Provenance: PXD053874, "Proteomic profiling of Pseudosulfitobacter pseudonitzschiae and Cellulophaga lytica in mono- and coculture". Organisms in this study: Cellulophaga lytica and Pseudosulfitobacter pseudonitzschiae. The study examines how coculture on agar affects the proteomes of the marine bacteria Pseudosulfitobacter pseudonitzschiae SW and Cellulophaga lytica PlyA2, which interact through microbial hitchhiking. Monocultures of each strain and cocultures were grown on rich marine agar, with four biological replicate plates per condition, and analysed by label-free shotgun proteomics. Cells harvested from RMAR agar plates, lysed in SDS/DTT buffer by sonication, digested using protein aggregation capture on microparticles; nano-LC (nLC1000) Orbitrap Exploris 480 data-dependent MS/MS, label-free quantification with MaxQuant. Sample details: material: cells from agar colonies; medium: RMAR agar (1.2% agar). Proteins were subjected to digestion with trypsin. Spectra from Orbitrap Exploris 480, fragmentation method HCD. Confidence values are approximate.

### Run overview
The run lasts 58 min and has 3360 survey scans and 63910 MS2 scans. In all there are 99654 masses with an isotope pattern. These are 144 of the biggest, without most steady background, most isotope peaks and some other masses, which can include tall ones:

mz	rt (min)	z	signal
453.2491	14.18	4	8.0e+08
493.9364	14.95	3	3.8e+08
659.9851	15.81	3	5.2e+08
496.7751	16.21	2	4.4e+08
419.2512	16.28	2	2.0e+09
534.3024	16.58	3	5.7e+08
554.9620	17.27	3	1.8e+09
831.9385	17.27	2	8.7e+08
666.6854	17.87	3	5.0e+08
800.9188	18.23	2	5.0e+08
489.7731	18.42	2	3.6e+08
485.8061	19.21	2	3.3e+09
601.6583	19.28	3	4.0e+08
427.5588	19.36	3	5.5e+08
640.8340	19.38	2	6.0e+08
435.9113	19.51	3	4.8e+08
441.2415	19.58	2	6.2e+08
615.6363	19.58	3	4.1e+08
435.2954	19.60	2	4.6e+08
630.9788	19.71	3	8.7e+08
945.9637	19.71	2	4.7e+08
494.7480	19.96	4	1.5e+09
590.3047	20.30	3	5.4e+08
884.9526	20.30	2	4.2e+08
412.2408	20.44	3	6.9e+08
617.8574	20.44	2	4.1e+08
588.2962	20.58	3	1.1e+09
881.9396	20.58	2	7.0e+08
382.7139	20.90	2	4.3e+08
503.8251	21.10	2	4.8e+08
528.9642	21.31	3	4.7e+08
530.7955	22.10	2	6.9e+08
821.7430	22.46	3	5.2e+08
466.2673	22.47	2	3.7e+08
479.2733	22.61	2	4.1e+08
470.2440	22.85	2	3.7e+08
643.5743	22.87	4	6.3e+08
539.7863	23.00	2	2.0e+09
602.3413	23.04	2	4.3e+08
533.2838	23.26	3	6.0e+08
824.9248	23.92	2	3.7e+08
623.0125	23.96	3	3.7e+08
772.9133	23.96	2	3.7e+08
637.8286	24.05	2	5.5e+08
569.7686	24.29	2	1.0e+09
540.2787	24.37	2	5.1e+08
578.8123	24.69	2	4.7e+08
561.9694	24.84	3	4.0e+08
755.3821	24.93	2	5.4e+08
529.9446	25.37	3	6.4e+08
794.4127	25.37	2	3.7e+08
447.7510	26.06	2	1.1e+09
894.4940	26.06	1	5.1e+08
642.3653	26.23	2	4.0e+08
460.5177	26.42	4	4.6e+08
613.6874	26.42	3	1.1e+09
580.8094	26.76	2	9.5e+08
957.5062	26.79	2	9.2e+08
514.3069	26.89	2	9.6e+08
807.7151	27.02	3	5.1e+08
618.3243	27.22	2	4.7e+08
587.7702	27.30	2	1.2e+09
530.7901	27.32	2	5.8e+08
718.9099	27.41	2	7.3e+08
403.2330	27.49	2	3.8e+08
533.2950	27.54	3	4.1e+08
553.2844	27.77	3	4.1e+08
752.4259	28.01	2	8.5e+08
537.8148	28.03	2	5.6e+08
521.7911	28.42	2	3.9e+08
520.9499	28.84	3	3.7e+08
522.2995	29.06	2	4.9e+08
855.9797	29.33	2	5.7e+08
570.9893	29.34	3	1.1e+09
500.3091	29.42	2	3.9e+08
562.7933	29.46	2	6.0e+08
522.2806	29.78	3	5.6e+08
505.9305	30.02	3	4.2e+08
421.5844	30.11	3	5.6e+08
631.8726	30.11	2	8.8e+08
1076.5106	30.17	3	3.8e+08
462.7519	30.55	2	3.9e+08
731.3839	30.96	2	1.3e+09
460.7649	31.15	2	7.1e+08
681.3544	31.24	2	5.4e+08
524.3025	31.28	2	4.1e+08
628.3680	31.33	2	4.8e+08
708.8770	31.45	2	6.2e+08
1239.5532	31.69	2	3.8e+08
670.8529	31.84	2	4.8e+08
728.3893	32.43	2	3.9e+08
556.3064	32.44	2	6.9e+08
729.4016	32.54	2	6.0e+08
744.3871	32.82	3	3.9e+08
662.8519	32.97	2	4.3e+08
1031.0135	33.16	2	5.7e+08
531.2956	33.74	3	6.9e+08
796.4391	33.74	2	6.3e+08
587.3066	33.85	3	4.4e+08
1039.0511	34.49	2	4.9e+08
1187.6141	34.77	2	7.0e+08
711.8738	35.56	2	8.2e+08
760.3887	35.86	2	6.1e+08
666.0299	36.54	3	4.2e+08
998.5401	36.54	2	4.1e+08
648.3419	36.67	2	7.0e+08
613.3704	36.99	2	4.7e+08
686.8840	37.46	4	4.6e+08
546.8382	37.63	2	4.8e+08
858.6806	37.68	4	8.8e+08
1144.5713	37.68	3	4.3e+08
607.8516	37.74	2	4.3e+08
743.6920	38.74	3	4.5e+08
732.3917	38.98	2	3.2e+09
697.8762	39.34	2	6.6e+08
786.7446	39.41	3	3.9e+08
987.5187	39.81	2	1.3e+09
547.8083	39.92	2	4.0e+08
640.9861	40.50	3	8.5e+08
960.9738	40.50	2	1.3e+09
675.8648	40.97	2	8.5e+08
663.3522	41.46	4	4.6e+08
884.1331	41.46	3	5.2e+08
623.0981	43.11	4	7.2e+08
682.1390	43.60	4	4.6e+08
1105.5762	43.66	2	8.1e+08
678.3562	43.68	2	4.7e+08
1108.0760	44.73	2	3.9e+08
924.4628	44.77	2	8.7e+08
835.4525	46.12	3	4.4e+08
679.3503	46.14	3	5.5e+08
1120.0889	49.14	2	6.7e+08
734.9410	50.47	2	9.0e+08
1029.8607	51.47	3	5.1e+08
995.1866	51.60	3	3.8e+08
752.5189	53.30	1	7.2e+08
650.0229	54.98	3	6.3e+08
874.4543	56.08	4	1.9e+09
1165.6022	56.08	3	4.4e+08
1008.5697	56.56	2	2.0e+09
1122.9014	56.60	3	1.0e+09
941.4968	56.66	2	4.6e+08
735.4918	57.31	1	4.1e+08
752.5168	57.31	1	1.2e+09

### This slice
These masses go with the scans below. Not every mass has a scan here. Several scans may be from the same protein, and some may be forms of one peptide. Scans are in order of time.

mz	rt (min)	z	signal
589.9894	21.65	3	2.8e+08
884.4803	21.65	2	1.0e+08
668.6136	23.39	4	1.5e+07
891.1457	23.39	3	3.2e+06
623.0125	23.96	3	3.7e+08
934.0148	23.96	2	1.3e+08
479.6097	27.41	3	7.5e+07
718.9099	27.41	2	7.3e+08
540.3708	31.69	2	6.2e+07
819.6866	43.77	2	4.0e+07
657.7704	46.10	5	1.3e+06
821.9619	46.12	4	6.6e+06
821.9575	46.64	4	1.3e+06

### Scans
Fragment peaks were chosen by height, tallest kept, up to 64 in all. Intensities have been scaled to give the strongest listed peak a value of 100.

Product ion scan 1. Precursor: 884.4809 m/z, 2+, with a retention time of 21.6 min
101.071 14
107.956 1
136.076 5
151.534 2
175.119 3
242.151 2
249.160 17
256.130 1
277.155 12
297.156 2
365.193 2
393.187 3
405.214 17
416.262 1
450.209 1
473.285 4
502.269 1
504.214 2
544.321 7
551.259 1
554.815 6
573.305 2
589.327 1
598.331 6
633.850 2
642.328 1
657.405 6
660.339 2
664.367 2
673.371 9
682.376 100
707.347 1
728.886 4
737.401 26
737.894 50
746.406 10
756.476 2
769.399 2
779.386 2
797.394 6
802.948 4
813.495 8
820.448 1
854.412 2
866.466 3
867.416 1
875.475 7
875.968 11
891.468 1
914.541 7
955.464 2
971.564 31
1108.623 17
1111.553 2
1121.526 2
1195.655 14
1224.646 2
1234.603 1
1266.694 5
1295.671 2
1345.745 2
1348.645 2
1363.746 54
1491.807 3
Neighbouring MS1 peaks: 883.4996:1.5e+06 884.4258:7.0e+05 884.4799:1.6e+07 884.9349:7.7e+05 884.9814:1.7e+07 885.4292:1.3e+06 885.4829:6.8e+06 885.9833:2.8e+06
Identified fragments:
m/z 175.119: y1
m/z 416.262: y4
m/z 473.285: y5
m/z 544.321: y6
m/z 657.405: y7
m/z 756.476: y8
m/z 813.495: y9
m/z 914.541: y10
m/z 971.564: y11
m/z 1108.623: y12
m/z 554.815: y12^2
m/z 1195.655: y13
m/z 598.331: y13^2
m/z 1266.694: y14
m/z 633.850: y14^2
m/z 1363.746: y15
m/z 682.376: y15^2
m/z 1491.807: y16
m/z 746.406: y16^2
m/z 802.948: y17^2
m/z 277.155: b2
m/z 405.214: b3
m/z 502.269: b4
m/z 573.305: b5
m/z 660.339: b6
m/z 797.394: b7
m/z 854.412: b8
m/z 955.464: b9
m/z 1111.553: b11
m/z 1224.646: b12
m/z 1295.671: b13
m/z 589.327: y13-H2O^2
m/z 1345.745: y15-H2O
m/z 673.371: y15-H2O^2
m/z 737.401: y16-H2O^2
m/z 737.894: y16-NH3^2
m/z 642.328: b6-H2O
m/z 779.386: b7-H2O
m/z 249.160: a2
m/z 769.399: a7
m/z 875.475: p-H2O^2
m/z 875.968: p-NH3^2
m/z 242.151: internal IQ
m/z 256.130: internal PAS
m/z 297.156: internal QPA
m/z 393.187: internal PASH
m/z 450.209: internal PASHG
m/z 551.259: internal PASHGT
m/z 101.071: imm(Q)
m/z 136.076: imm(Y)
Potential peptides:
1. YIQPASHGTGVIAGGALR [99%]

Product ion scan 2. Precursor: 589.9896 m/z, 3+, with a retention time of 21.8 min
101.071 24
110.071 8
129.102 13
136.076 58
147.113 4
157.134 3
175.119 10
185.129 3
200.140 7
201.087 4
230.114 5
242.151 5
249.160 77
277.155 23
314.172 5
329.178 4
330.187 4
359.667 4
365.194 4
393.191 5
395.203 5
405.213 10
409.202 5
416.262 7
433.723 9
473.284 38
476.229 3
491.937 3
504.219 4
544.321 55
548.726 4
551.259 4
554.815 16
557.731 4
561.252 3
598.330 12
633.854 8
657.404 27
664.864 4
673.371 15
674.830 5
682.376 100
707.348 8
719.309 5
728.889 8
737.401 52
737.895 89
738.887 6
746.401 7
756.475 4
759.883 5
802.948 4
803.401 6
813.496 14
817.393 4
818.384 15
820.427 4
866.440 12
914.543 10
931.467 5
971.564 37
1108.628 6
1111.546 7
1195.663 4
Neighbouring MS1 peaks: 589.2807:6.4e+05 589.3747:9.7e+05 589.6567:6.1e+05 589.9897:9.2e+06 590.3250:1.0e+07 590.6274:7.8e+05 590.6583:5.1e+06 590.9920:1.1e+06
Same neutral mass as scan 1, at another charge and at about the same time. Shared peaks include scan 1's y12, y12^2, y13, y13^2, y14^2, y15^2, y16^2 and y17^2.
Identified fragments:
m/z 175.119: y1
m/z 416.262: y4
m/z 473.284: y5
m/z 544.321: y6
m/z 657.404: y7
m/z 756.475: y8
m/z 813.496: y9
m/z 914.543: y10
m/z 971.564: y11
m/z 1108.628: y12
m/z 554.815: y12^2
m/z 1195.663: y13
m/z 598.330: y13^2
m/z 633.854: y14^2
m/z 682.376: y15^2
m/z 746.401: y16^2
m/z 802.948: y17^2
m/z 277.155: b2
m/z 405.213: b3
m/z 1111.546: b11
m/z 673.371: y15-H2O^2
m/z 737.401: y16-H2O^2
m/z 737.895: y16-NH3^2
m/z 249.160: a2
m/z 157.134: internal IA-CO
m/z 185.129: internal IA
m/z 242.151: internal IQ
m/z 393.191: internal PASH
m/z 551.259: internal PASHGT
m/z 101.071: imm(Q)
m/z 110.071: imm(H)
m/z 136.076: imm(Y)
Potential peptides:
1. YIQPASHGTGVIAGGALR [99%]

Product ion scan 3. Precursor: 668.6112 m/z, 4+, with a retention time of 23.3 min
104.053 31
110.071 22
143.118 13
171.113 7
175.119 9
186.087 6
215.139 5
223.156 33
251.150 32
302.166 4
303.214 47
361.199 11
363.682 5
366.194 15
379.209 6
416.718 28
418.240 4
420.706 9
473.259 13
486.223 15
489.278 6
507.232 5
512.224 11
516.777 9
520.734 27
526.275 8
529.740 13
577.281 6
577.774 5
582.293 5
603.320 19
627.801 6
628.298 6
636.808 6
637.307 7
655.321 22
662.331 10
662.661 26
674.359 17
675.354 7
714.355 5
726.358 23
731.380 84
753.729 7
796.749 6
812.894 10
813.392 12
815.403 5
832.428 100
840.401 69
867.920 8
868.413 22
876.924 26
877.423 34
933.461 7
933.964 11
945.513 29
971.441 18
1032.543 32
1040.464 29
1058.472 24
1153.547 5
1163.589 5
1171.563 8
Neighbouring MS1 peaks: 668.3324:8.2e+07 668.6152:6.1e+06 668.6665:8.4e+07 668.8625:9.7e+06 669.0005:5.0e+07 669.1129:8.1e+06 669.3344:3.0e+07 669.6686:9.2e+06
Identified fragments:
m/z 753.729: y22^3
m/z 796.749: y23^3
m/z 171.113: b2
m/z 726.358: y14-NH3^2
m/z 832.428: y16-NH3^2
m/z 143.118: a2
m/z 110.071: imm(H)
Potential peptides:
1. AVLEAVGVHDVLSKSQGSSNPHNVVK [55%]
Another precursor seems to contribute: HIQFEANMSLTGANADKR, charge 3, m/z 668.33; its peaks: y1 175.119, b2 251.150, y2 303.214, b3 379.209, y3 418.240, y4 489.278, b4 526.275, y5 603.320, b5 655.321, y6 674.359, y7 731.380, b7 840.401, y9 945.513, b8 971.441, y10 1032.543, b9 1058.472, y11 1163.589, b10 1171.563

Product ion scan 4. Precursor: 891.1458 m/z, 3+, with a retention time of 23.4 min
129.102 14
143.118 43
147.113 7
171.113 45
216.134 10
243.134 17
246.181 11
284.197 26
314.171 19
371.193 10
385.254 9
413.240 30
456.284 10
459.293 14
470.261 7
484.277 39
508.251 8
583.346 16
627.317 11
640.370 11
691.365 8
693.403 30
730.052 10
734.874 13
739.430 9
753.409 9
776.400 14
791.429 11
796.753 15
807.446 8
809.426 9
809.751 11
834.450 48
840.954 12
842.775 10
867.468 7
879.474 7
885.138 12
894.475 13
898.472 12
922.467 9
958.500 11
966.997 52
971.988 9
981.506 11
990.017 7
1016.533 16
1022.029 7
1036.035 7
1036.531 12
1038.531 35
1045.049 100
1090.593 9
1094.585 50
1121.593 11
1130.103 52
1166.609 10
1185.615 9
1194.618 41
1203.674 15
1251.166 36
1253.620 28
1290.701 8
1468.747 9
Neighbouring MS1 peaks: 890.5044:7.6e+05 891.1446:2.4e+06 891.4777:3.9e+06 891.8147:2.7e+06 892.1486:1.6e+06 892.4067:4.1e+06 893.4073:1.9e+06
Identified fragments:
m/z 147.113: y1
m/z 246.181: y2
m/z 459.293: y4
m/z 693.403: y6
m/z 807.446: y7
m/z 894.475: y8
m/z 981.506: y9
m/z 1038.531: y10
m/z 1166.609: y11
m/z 1253.620: y12
m/z 627.317: y12^2
m/z 691.365: y13^2
m/z 1468.747: y14
m/z 734.874: y14^2
m/z 791.429: y15^2
m/z 840.954: y16^2
m/z 898.472: y17^2
m/z 966.997: y18^2
m/z 1016.533: y19^2
m/z 1045.049: y20^2
m/z 1094.585: y21^2
m/z 1130.103: y22^2
m/z 1194.618: y23^2
m/z 796.753: y23^3
m/z 1251.166: y24^2
m/z 867.468: y25^3
m/z 171.113: b2
m/z 284.197: b3
m/z 413.240: b4
m/z 484.277: b5
m/z 583.346: b6
m/z 640.370: b7
m/z 739.430: b8
m/z 1090.593: b11
m/z 1203.674: b12
m/z 1290.701: b13
m/z 753.409: b15^2
m/z 990.017: b20^2
m/z 129.102: y1-H2O
m/z 958.500: y18-NH3^2
m/z 1036.035: y20-H2O^2
m/z 1036.531: y20-NH3^2
m/z 1121.593: y22-NH3^2
m/z 1185.615: y23-H2O^2
m/z 143.118: a2
m/z 456.284: a5
m/z 885.138: p-H2O^3
m/z 216.134: internal SK
m/z 243.134: internal LE
m/z 314.171: internal LEA
Potential peptides:
1. AVLEAVGVHDVLSKSQGSSNPHNVVK [99%]

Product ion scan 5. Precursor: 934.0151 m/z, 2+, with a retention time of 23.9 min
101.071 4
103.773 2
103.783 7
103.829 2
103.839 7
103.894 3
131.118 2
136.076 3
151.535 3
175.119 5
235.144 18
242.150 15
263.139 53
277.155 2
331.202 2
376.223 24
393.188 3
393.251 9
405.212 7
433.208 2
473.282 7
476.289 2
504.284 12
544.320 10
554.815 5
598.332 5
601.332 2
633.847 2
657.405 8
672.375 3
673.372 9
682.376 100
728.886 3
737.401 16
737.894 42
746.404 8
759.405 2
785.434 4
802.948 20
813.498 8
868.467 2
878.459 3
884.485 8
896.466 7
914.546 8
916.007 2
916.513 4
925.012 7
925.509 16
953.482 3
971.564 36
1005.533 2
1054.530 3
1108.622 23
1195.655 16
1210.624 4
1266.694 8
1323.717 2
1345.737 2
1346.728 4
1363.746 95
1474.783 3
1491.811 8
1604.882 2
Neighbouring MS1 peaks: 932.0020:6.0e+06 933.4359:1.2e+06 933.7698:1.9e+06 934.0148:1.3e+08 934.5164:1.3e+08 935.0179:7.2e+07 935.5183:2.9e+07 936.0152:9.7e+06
Relative to scan 1, the neutral mass is about 99.07 Da heavier. Recurring here: that scan's y13^2, y14, y14^2, y15, y15^2, y16, y16^2 and y17^2. Shifted by that mass: that scan's b2 to 376.223 (b3 here), b3 to 504.284 (b4 here), b4 to 601.332 (b5 here), b5 to 672.375 (b6 here), b6 to 759.405 (b7 here).
Identified fragments:
m/z 175.119: y1
m/z 473.282: y5
m/z 544.320: y6
m/z 657.405: y7
m/z 813.498: y9
m/z 914.546: y10
m/z 971.564: y11
m/z 1108.622: y12
m/z 554.815: y12^2
m/z 1195.655: y13
m/z 598.332: y13^2
m/z 1266.694: y14
m/z 633.847: y14^2
m/z 1363.746: y15
m/z 682.376: y15^2
m/z 1491.811: y16
m/z 746.404: y16^2
m/z 1604.882: y17
m/z 802.948: y17^2
m/z 884.485: y18^2
m/z 263.139: b2
m/z 376.223: b3
m/z 504.284: b4
m/z 601.332: b5
m/z 672.375: b6
m/z 759.405: b7
m/z 896.466: b8
m/z 953.482: b9
m/z 1054.530: b10
m/z 1210.624: b12
m/z 1323.717: b13
m/z 1345.737: y15-H2O
m/z 1346.728: y15-NH3
m/z 673.372: y15-H2O^2
m/z 1474.783: y16-NH3
m/z 737.401: y16-H2O^2
m/z 737.894: y16-NH3^2
m/z 878.459: b8-H2O
m/z 235.144: a2
m/z 476.289: a4
m/z 868.467: a8
m/z 925.012: p-H2O^2
m/z 925.509: p-NH3^2
m/z 242.150: internal IQ
m/z 277.155: internal YI
m/z 393.188: internal PASH
m/z 405.212: internal YIQ
m/z 101.071: imm(Q)
m/z 136.076: imm(Y)
Potential peptides:
1. VYIQPASHGTGVIAGGALR [99%]

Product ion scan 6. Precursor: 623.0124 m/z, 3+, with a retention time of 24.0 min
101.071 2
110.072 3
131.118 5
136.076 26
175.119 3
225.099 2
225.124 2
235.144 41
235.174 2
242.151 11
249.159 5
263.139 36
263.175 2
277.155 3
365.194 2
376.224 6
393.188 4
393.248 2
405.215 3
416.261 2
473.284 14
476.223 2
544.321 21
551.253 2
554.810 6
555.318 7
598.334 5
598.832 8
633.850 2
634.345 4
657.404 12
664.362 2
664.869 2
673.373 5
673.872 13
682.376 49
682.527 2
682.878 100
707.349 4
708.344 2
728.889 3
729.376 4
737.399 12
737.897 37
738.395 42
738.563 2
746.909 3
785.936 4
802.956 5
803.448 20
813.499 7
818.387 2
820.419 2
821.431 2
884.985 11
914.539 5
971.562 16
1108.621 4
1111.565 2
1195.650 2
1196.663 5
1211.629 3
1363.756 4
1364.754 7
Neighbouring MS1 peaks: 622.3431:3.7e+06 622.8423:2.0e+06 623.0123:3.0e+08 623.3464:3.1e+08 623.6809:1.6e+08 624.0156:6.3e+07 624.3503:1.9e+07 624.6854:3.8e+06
Same neutral mass as scan 5, in a different charge state and at about the same time. The peaks in common include that scan's y12, y12^2, y13, y13^2, y14^2, y15, y15^2 and y17^2.
Identified fragments:
m/z 175.119: y1
m/z 416.261: y4
m/z 473.284: y5
m/z 544.321: y6
m/z 657.404: y7
m/z 813.499: y9
m/z 914.539: y10
m/z 971.562: y11
m/z 1108.621: y12
m/z 554.810: y12^2
m/z 1195.650: y13
m/z 598.334: y13^2
m/z 633.850: y14^2
m/z 1363.756: y15
m/z 682.376: y15^2
m/z 802.956: y17^2
m/z 263.139: b2
m/z 376.224: b3
m/z 1111.565: b11
m/z 673.373: y15-H2O^2
m/z 673.872: y15-NH3^2
m/z 737.399: y16-H2O^2
m/z 737.897: y16-NH3^2
m/z 235.144: a2
m/z 225.099: internal SH
m/z 242.151: internal IQ
m/z 249.159: internal YI-CO
m/z 277.155: internal YI
m/z 393.188: internal PASH
m/z 405.215: internal YIQ
m/z 101.071: imm(Q)
m/z 110.072: imm(H)
m/z 136.076: imm(Y)
m/z 598.832: y13^2 13C
m/z 738.395: y16-NH3^2 13C
m/z 1364.754: y15 13C
Potential peptides:
1. VYIQPASHGTGVIAGGALR [99%]

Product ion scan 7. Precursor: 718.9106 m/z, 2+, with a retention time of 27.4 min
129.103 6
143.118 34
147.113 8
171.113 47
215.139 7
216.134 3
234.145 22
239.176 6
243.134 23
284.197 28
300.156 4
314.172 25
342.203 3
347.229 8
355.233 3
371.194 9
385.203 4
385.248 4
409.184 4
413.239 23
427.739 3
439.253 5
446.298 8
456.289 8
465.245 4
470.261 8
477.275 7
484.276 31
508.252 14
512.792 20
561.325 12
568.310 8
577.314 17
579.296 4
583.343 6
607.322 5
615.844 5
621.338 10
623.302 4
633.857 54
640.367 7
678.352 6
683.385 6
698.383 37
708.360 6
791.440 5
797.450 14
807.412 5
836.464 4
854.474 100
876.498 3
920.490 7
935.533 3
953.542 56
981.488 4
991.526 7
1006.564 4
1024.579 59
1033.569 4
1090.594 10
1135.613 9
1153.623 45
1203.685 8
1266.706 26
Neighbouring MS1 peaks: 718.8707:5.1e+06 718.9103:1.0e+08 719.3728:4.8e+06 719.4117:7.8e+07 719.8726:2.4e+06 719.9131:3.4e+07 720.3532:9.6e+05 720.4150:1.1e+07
Relative to scan 4, the neutral mass is about 1234.61 Da lighter. Shared peaks include that scan's b3, b4, b5, b6, b7, b11, b12 and y1. Shifted by that mass, divided by the ion's charge: that scan's y14 to 234.145 (y2 here), y20^2 to 427.739 (y8^2 here), y21^2 to 477.275 (y9^2 here), y22^2 to 512.792 (y10^2 here), y23^2 to 577.314 (y11^2 here).
Identified fragments:
m/z 147.113: y1
m/z 234.145: y2
m/z 347.229: y3
m/z 446.298: y4
m/z 561.325: y5
m/z 698.383: y6
m/z 797.450: y7
m/z 854.474: y8
m/z 427.739: y8^2
m/z 953.542: y9
m/z 477.275: y9^2
m/z 1024.579: y10
m/z 512.792: y10^2
m/z 1153.623: y11
m/z 577.314: y11^2
m/z 1266.706: y12
m/z 633.857: y12^2
m/z 683.385: y13^2
m/z 171.113: b2
m/z 284.197: b3
m/z 413.239: b4
m/z 484.276: b5
m/z 583.343: b6
m/z 640.367: b7
m/z 876.498: b9
m/z 991.526: b10
m/z 1090.594: b11
m/z 1203.685: b12
m/z 129.103: y1-H2O
m/z 216.134: y2-H2O
m/z 836.464: y8-H2O
m/z 935.533: y9-H2O
m/z 1006.564: y10-H2O
m/z 1135.613: y11-H2O
m/z 568.310: y11-H2O^2
m/z 143.118: a2
m/z 385.248: a4
m/z 215.139: internal LE-CO
m/z 243.134: internal LE
m/z 300.156: internal EAV
m/z 314.172: internal LEA
m/z 342.203: internal VLE
m/z 409.184: internal GVHD
m/z 465.245: internal HDVL
Potential peptides:
1. AVLEAVGVHDVLSK [99%]

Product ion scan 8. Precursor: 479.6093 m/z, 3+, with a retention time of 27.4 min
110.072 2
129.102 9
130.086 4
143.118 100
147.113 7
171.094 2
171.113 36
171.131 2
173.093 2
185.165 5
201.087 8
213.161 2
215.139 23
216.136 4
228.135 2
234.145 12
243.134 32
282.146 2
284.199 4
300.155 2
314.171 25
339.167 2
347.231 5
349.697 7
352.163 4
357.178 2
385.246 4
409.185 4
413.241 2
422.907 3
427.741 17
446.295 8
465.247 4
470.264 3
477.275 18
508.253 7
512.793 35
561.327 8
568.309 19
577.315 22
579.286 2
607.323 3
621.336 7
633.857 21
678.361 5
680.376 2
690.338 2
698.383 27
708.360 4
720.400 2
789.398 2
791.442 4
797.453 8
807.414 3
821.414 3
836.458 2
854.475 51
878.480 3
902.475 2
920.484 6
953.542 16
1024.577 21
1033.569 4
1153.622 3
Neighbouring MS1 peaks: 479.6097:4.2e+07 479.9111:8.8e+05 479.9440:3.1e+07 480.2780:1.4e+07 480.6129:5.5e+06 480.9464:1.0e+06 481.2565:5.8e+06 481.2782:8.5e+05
Same neutral mass as scan 7, in a different charge state and at about the same time. Recurring here: that scan's y8^2, y9, y9^2, y10, y10^2, y11, y11^2 and y12^2.
Identified fragments:
m/z 147.113: y1
m/z 234.145: y2
m/z 347.231: y3
m/z 446.295: y4
m/z 561.327: y5
m/z 698.383: y6
m/z 349.697: y6^2
m/z 797.453: y7
m/z 854.475: y8
m/z 427.741: y8^2
m/z 953.542: y9
m/z 477.275: y9^2
m/z 1024.577: y10
m/z 512.793: y10^2
m/z 1153.622: y11
m/z 577.315: y11^2
m/z 633.857: y12^2
m/z 422.907: y12^3
m/z 171.113: b2
m/z 284.199: b3
m/z 413.241: b4
m/z 129.102: y1-H2O
m/z 130.086: y1-NH3
m/z 216.136: y2-H2O
m/z 215.139: y4-NH3^2
m/z 680.376: y6-H2O
m/z 836.458: y8-H2O
m/z 568.309: y11-H2O^2
m/z 143.118: a2
m/z 385.246: a4
m/z 173.093: internal EA-CO
m/z 185.165: internal VL-CO
m/z 201.087: internal EA
m/z 213.161: internal VL
m/z 228.135: internal AVG
m/z 243.134: internal LE
m/z 282.146: internal EAV-H2O
m/z 300.155: internal EAV
m/z 314.171: internal LEA
m/z 352.163: internal VHD
m/z 357.178: internal EAVG
m/z 409.185: internal GVHD
m/z 465.247: internal HDVL
m/z 110.072: imm(H)
Potential peptides:
1. AVLEAVGVHDVLSK [99%]

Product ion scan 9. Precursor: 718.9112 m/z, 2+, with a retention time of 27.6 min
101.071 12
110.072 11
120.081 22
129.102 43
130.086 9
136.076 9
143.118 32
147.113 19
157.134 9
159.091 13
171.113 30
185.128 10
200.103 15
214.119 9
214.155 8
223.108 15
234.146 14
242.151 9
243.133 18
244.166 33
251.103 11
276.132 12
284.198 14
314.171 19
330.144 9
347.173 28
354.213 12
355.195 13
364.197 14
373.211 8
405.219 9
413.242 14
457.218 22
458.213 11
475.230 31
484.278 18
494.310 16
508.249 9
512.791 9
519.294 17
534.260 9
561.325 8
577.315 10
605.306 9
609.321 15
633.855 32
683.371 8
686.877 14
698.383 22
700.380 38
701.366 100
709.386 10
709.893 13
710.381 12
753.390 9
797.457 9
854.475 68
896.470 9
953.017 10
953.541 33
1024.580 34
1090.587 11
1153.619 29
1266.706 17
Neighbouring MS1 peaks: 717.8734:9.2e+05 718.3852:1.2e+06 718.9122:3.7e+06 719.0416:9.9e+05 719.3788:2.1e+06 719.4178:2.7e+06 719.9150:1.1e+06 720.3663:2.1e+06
The same precursor as scan 7 and at about the same time. The peaks in common include that scan's y8, y9, y10, y10^2, y11, y11^2, y12 and y12^2.
Identified fragments:
m/z 147.113: y1
m/z 234.146: y2
m/z 561.325: y5
m/z 698.383: y6
m/z 797.457: y7
m/z 854.475: y8
m/z 953.541: y9
m/z 1024.580: y10
m/z 512.791: y10^2
m/z 1153.619: y11
m/z 577.315: y11^2
m/z 1266.706: y12
m/z 633.855: y12^2
m/z 171.113: b2
m/z 284.198: b3
m/z 413.242: b4
m/z 484.278: b5
m/z 1090.587: b11
m/z 129.102: y1-H2O
m/z 130.086: y1-NH3
m/z 143.118: a2
m/z 314.171: internal LEA
m/z 110.072: imm(H)
Potential peptides:
1. AVLEAVGVHDVLSK [99%]

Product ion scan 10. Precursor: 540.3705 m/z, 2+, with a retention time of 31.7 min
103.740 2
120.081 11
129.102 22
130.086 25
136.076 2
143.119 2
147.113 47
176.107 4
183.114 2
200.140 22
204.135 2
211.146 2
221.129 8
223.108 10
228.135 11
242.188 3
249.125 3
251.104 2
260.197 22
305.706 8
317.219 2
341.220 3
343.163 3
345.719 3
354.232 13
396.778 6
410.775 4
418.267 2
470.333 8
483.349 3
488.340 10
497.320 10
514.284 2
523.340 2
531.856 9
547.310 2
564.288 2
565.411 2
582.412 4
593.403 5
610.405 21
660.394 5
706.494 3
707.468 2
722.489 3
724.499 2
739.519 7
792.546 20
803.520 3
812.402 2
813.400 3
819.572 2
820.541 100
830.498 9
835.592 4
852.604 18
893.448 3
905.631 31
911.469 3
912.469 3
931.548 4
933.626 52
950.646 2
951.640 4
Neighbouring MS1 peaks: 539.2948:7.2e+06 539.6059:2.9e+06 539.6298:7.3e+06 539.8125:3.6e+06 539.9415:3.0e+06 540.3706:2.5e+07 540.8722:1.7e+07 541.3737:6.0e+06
Identified fragments:
m/z 147.113: y1
m/z 260.197: y2
m/z 470.333: y4
m/z 739.519: y6
m/z 852.604: y7
m/z 483.349: y8^2
m/z 228.135: b2
m/z 341.220: b3
m/z 497.320: b4
m/z 610.405: b5
m/z 305.706: b5^2
m/z 354.232: b6^2
m/z 820.541: b7
m/z 410.775: b7^2
m/z 933.626: b8
m/z 129.102: y1-H2O
m/z 130.086: y1-NH3
m/z 242.188: y2-H2O
m/z 722.489: y6-NH3
m/z 345.719: b6-NH3^2
m/z 803.520: b7-NH3
m/z 200.140: a2
m/z 582.412: a5
m/z 792.546: a7
m/z 905.631: a8
m/z 531.856: p-NH3^2
m/z 211.146: internal IP
Potential peptides:
1. NLIRIPLIK [99%]

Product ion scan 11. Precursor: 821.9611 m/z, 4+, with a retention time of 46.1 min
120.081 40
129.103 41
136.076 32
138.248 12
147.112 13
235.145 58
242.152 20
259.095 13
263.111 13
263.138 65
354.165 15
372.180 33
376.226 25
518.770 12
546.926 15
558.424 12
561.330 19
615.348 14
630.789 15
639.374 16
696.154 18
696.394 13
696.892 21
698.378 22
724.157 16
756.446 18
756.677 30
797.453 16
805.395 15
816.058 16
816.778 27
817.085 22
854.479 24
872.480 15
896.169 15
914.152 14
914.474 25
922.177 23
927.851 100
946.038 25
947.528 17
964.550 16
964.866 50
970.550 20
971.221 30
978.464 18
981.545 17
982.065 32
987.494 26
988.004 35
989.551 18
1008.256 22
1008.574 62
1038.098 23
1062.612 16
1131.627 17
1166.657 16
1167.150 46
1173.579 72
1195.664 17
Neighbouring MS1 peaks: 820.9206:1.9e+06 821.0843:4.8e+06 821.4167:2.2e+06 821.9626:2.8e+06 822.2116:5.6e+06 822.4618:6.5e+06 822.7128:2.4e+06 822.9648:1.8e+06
Compared with scan 9, the neutral mass is about 1848.01 Da heavier. Recurring here: that scan's y1, y5, y6, y7 and y8.
Identified fragments:
m/z 147.112: y1
m/z 561.330: y5
m/z 698.378: y6
m/z 797.453: y7
m/z 854.479: y8
m/z 946.038: y19^2
m/z 981.545: y20^2
m/z 1038.098: y21^2
m/z 927.851: y29^3
m/z 970.550: y30^3
m/z 263.138: b2
m/z 376.226: b3
m/z 1166.657: b24^2
m/z 129.103: y1-H2O
m/z 518.770: b10-H2O^2
m/z 235.145: a2
m/z 242.152: internal IAG
m/z 136.076: imm(Y)
Potential peptides:
1. VYIQPASHGTGVIAGGALRAVLEAVGVHDVLSK [90%]

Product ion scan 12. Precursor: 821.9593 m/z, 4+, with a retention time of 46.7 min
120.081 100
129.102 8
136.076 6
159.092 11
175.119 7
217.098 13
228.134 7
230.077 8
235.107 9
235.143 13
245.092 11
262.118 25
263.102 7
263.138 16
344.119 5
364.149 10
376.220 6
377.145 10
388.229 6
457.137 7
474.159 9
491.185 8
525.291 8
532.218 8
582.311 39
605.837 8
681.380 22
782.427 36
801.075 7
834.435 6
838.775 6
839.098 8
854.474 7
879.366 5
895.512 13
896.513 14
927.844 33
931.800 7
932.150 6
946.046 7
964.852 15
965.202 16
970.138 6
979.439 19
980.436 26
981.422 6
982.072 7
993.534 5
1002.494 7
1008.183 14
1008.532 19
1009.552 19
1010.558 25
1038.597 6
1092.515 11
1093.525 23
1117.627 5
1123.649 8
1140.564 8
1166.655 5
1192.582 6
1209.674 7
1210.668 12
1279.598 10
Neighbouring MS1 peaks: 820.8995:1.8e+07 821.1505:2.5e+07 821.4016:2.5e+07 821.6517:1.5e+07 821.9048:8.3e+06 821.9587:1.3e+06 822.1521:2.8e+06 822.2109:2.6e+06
Same precursor as scan 11. Recurring here: scan 11's b2, b3, b24^2, y8, y19^2 and y29^3.
Identified fragments:
m/z 854.474: y8
m/z 946.046: y19^2
m/z 895.512: y28^3
m/z 927.844: y29^3
m/z 263.138: b2
m/z 376.220: b3
m/z 1166.655: b24^2
m/z 129.102: y1-H2O
m/z 1093.525: b11-H2O
m/z 235.143: a2
m/z 136.076: imm(Y)
Potential peptides:
1. VYIQPASHGTGVIAGGALRAVLEAVGVHDVLSK [60%]

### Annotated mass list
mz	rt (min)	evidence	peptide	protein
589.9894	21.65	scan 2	YIQPASHGTGVIAGGALR	rpsE
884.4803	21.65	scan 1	YIQPASHGTGVIAGGALR	rpsE
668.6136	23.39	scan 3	AVLEAVGVHDVLSKSQGSSNPHNVVK (uncertain)	rpsE, if the peptide is right
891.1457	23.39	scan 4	AVLEAVGVHDVLSKSQGSSNPHNVVK	rpsE
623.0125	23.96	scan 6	VYIQPASHGTGVIAGGALR	rpsE
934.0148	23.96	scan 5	VYIQPASHGTGVIAGGALR	rpsE
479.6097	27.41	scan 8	AVLEAVGVHDVLSK	rpsE
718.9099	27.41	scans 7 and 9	AVLEAVGVHDVLSK	rpsE
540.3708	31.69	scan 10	NLIRIPLIK	rpsE
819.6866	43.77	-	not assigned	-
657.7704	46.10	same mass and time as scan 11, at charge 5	VYIQPASHGTGVIAGGALRAVLEAVGVHDVLSK	rpsE
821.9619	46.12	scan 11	VYIQPASHGTGVIAGGALRAVLEAVGVHDVLSK	rpsE
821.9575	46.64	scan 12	VYIQPASHGTGVIAGGALRAVLEAVGVHDVLSK (uncertain)	rpsE, if the peptide is right

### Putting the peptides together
- Scans 1, 2, 4, 5, 6, 7, 8, 9, 10 and 11: 6 peptides of Small ribosomal subunit protein uS5 (rpsE, F0RF09). These scans cover residues 77-85 and 101-145 of its 174 residues. Scans 3 and 12 may belong here too.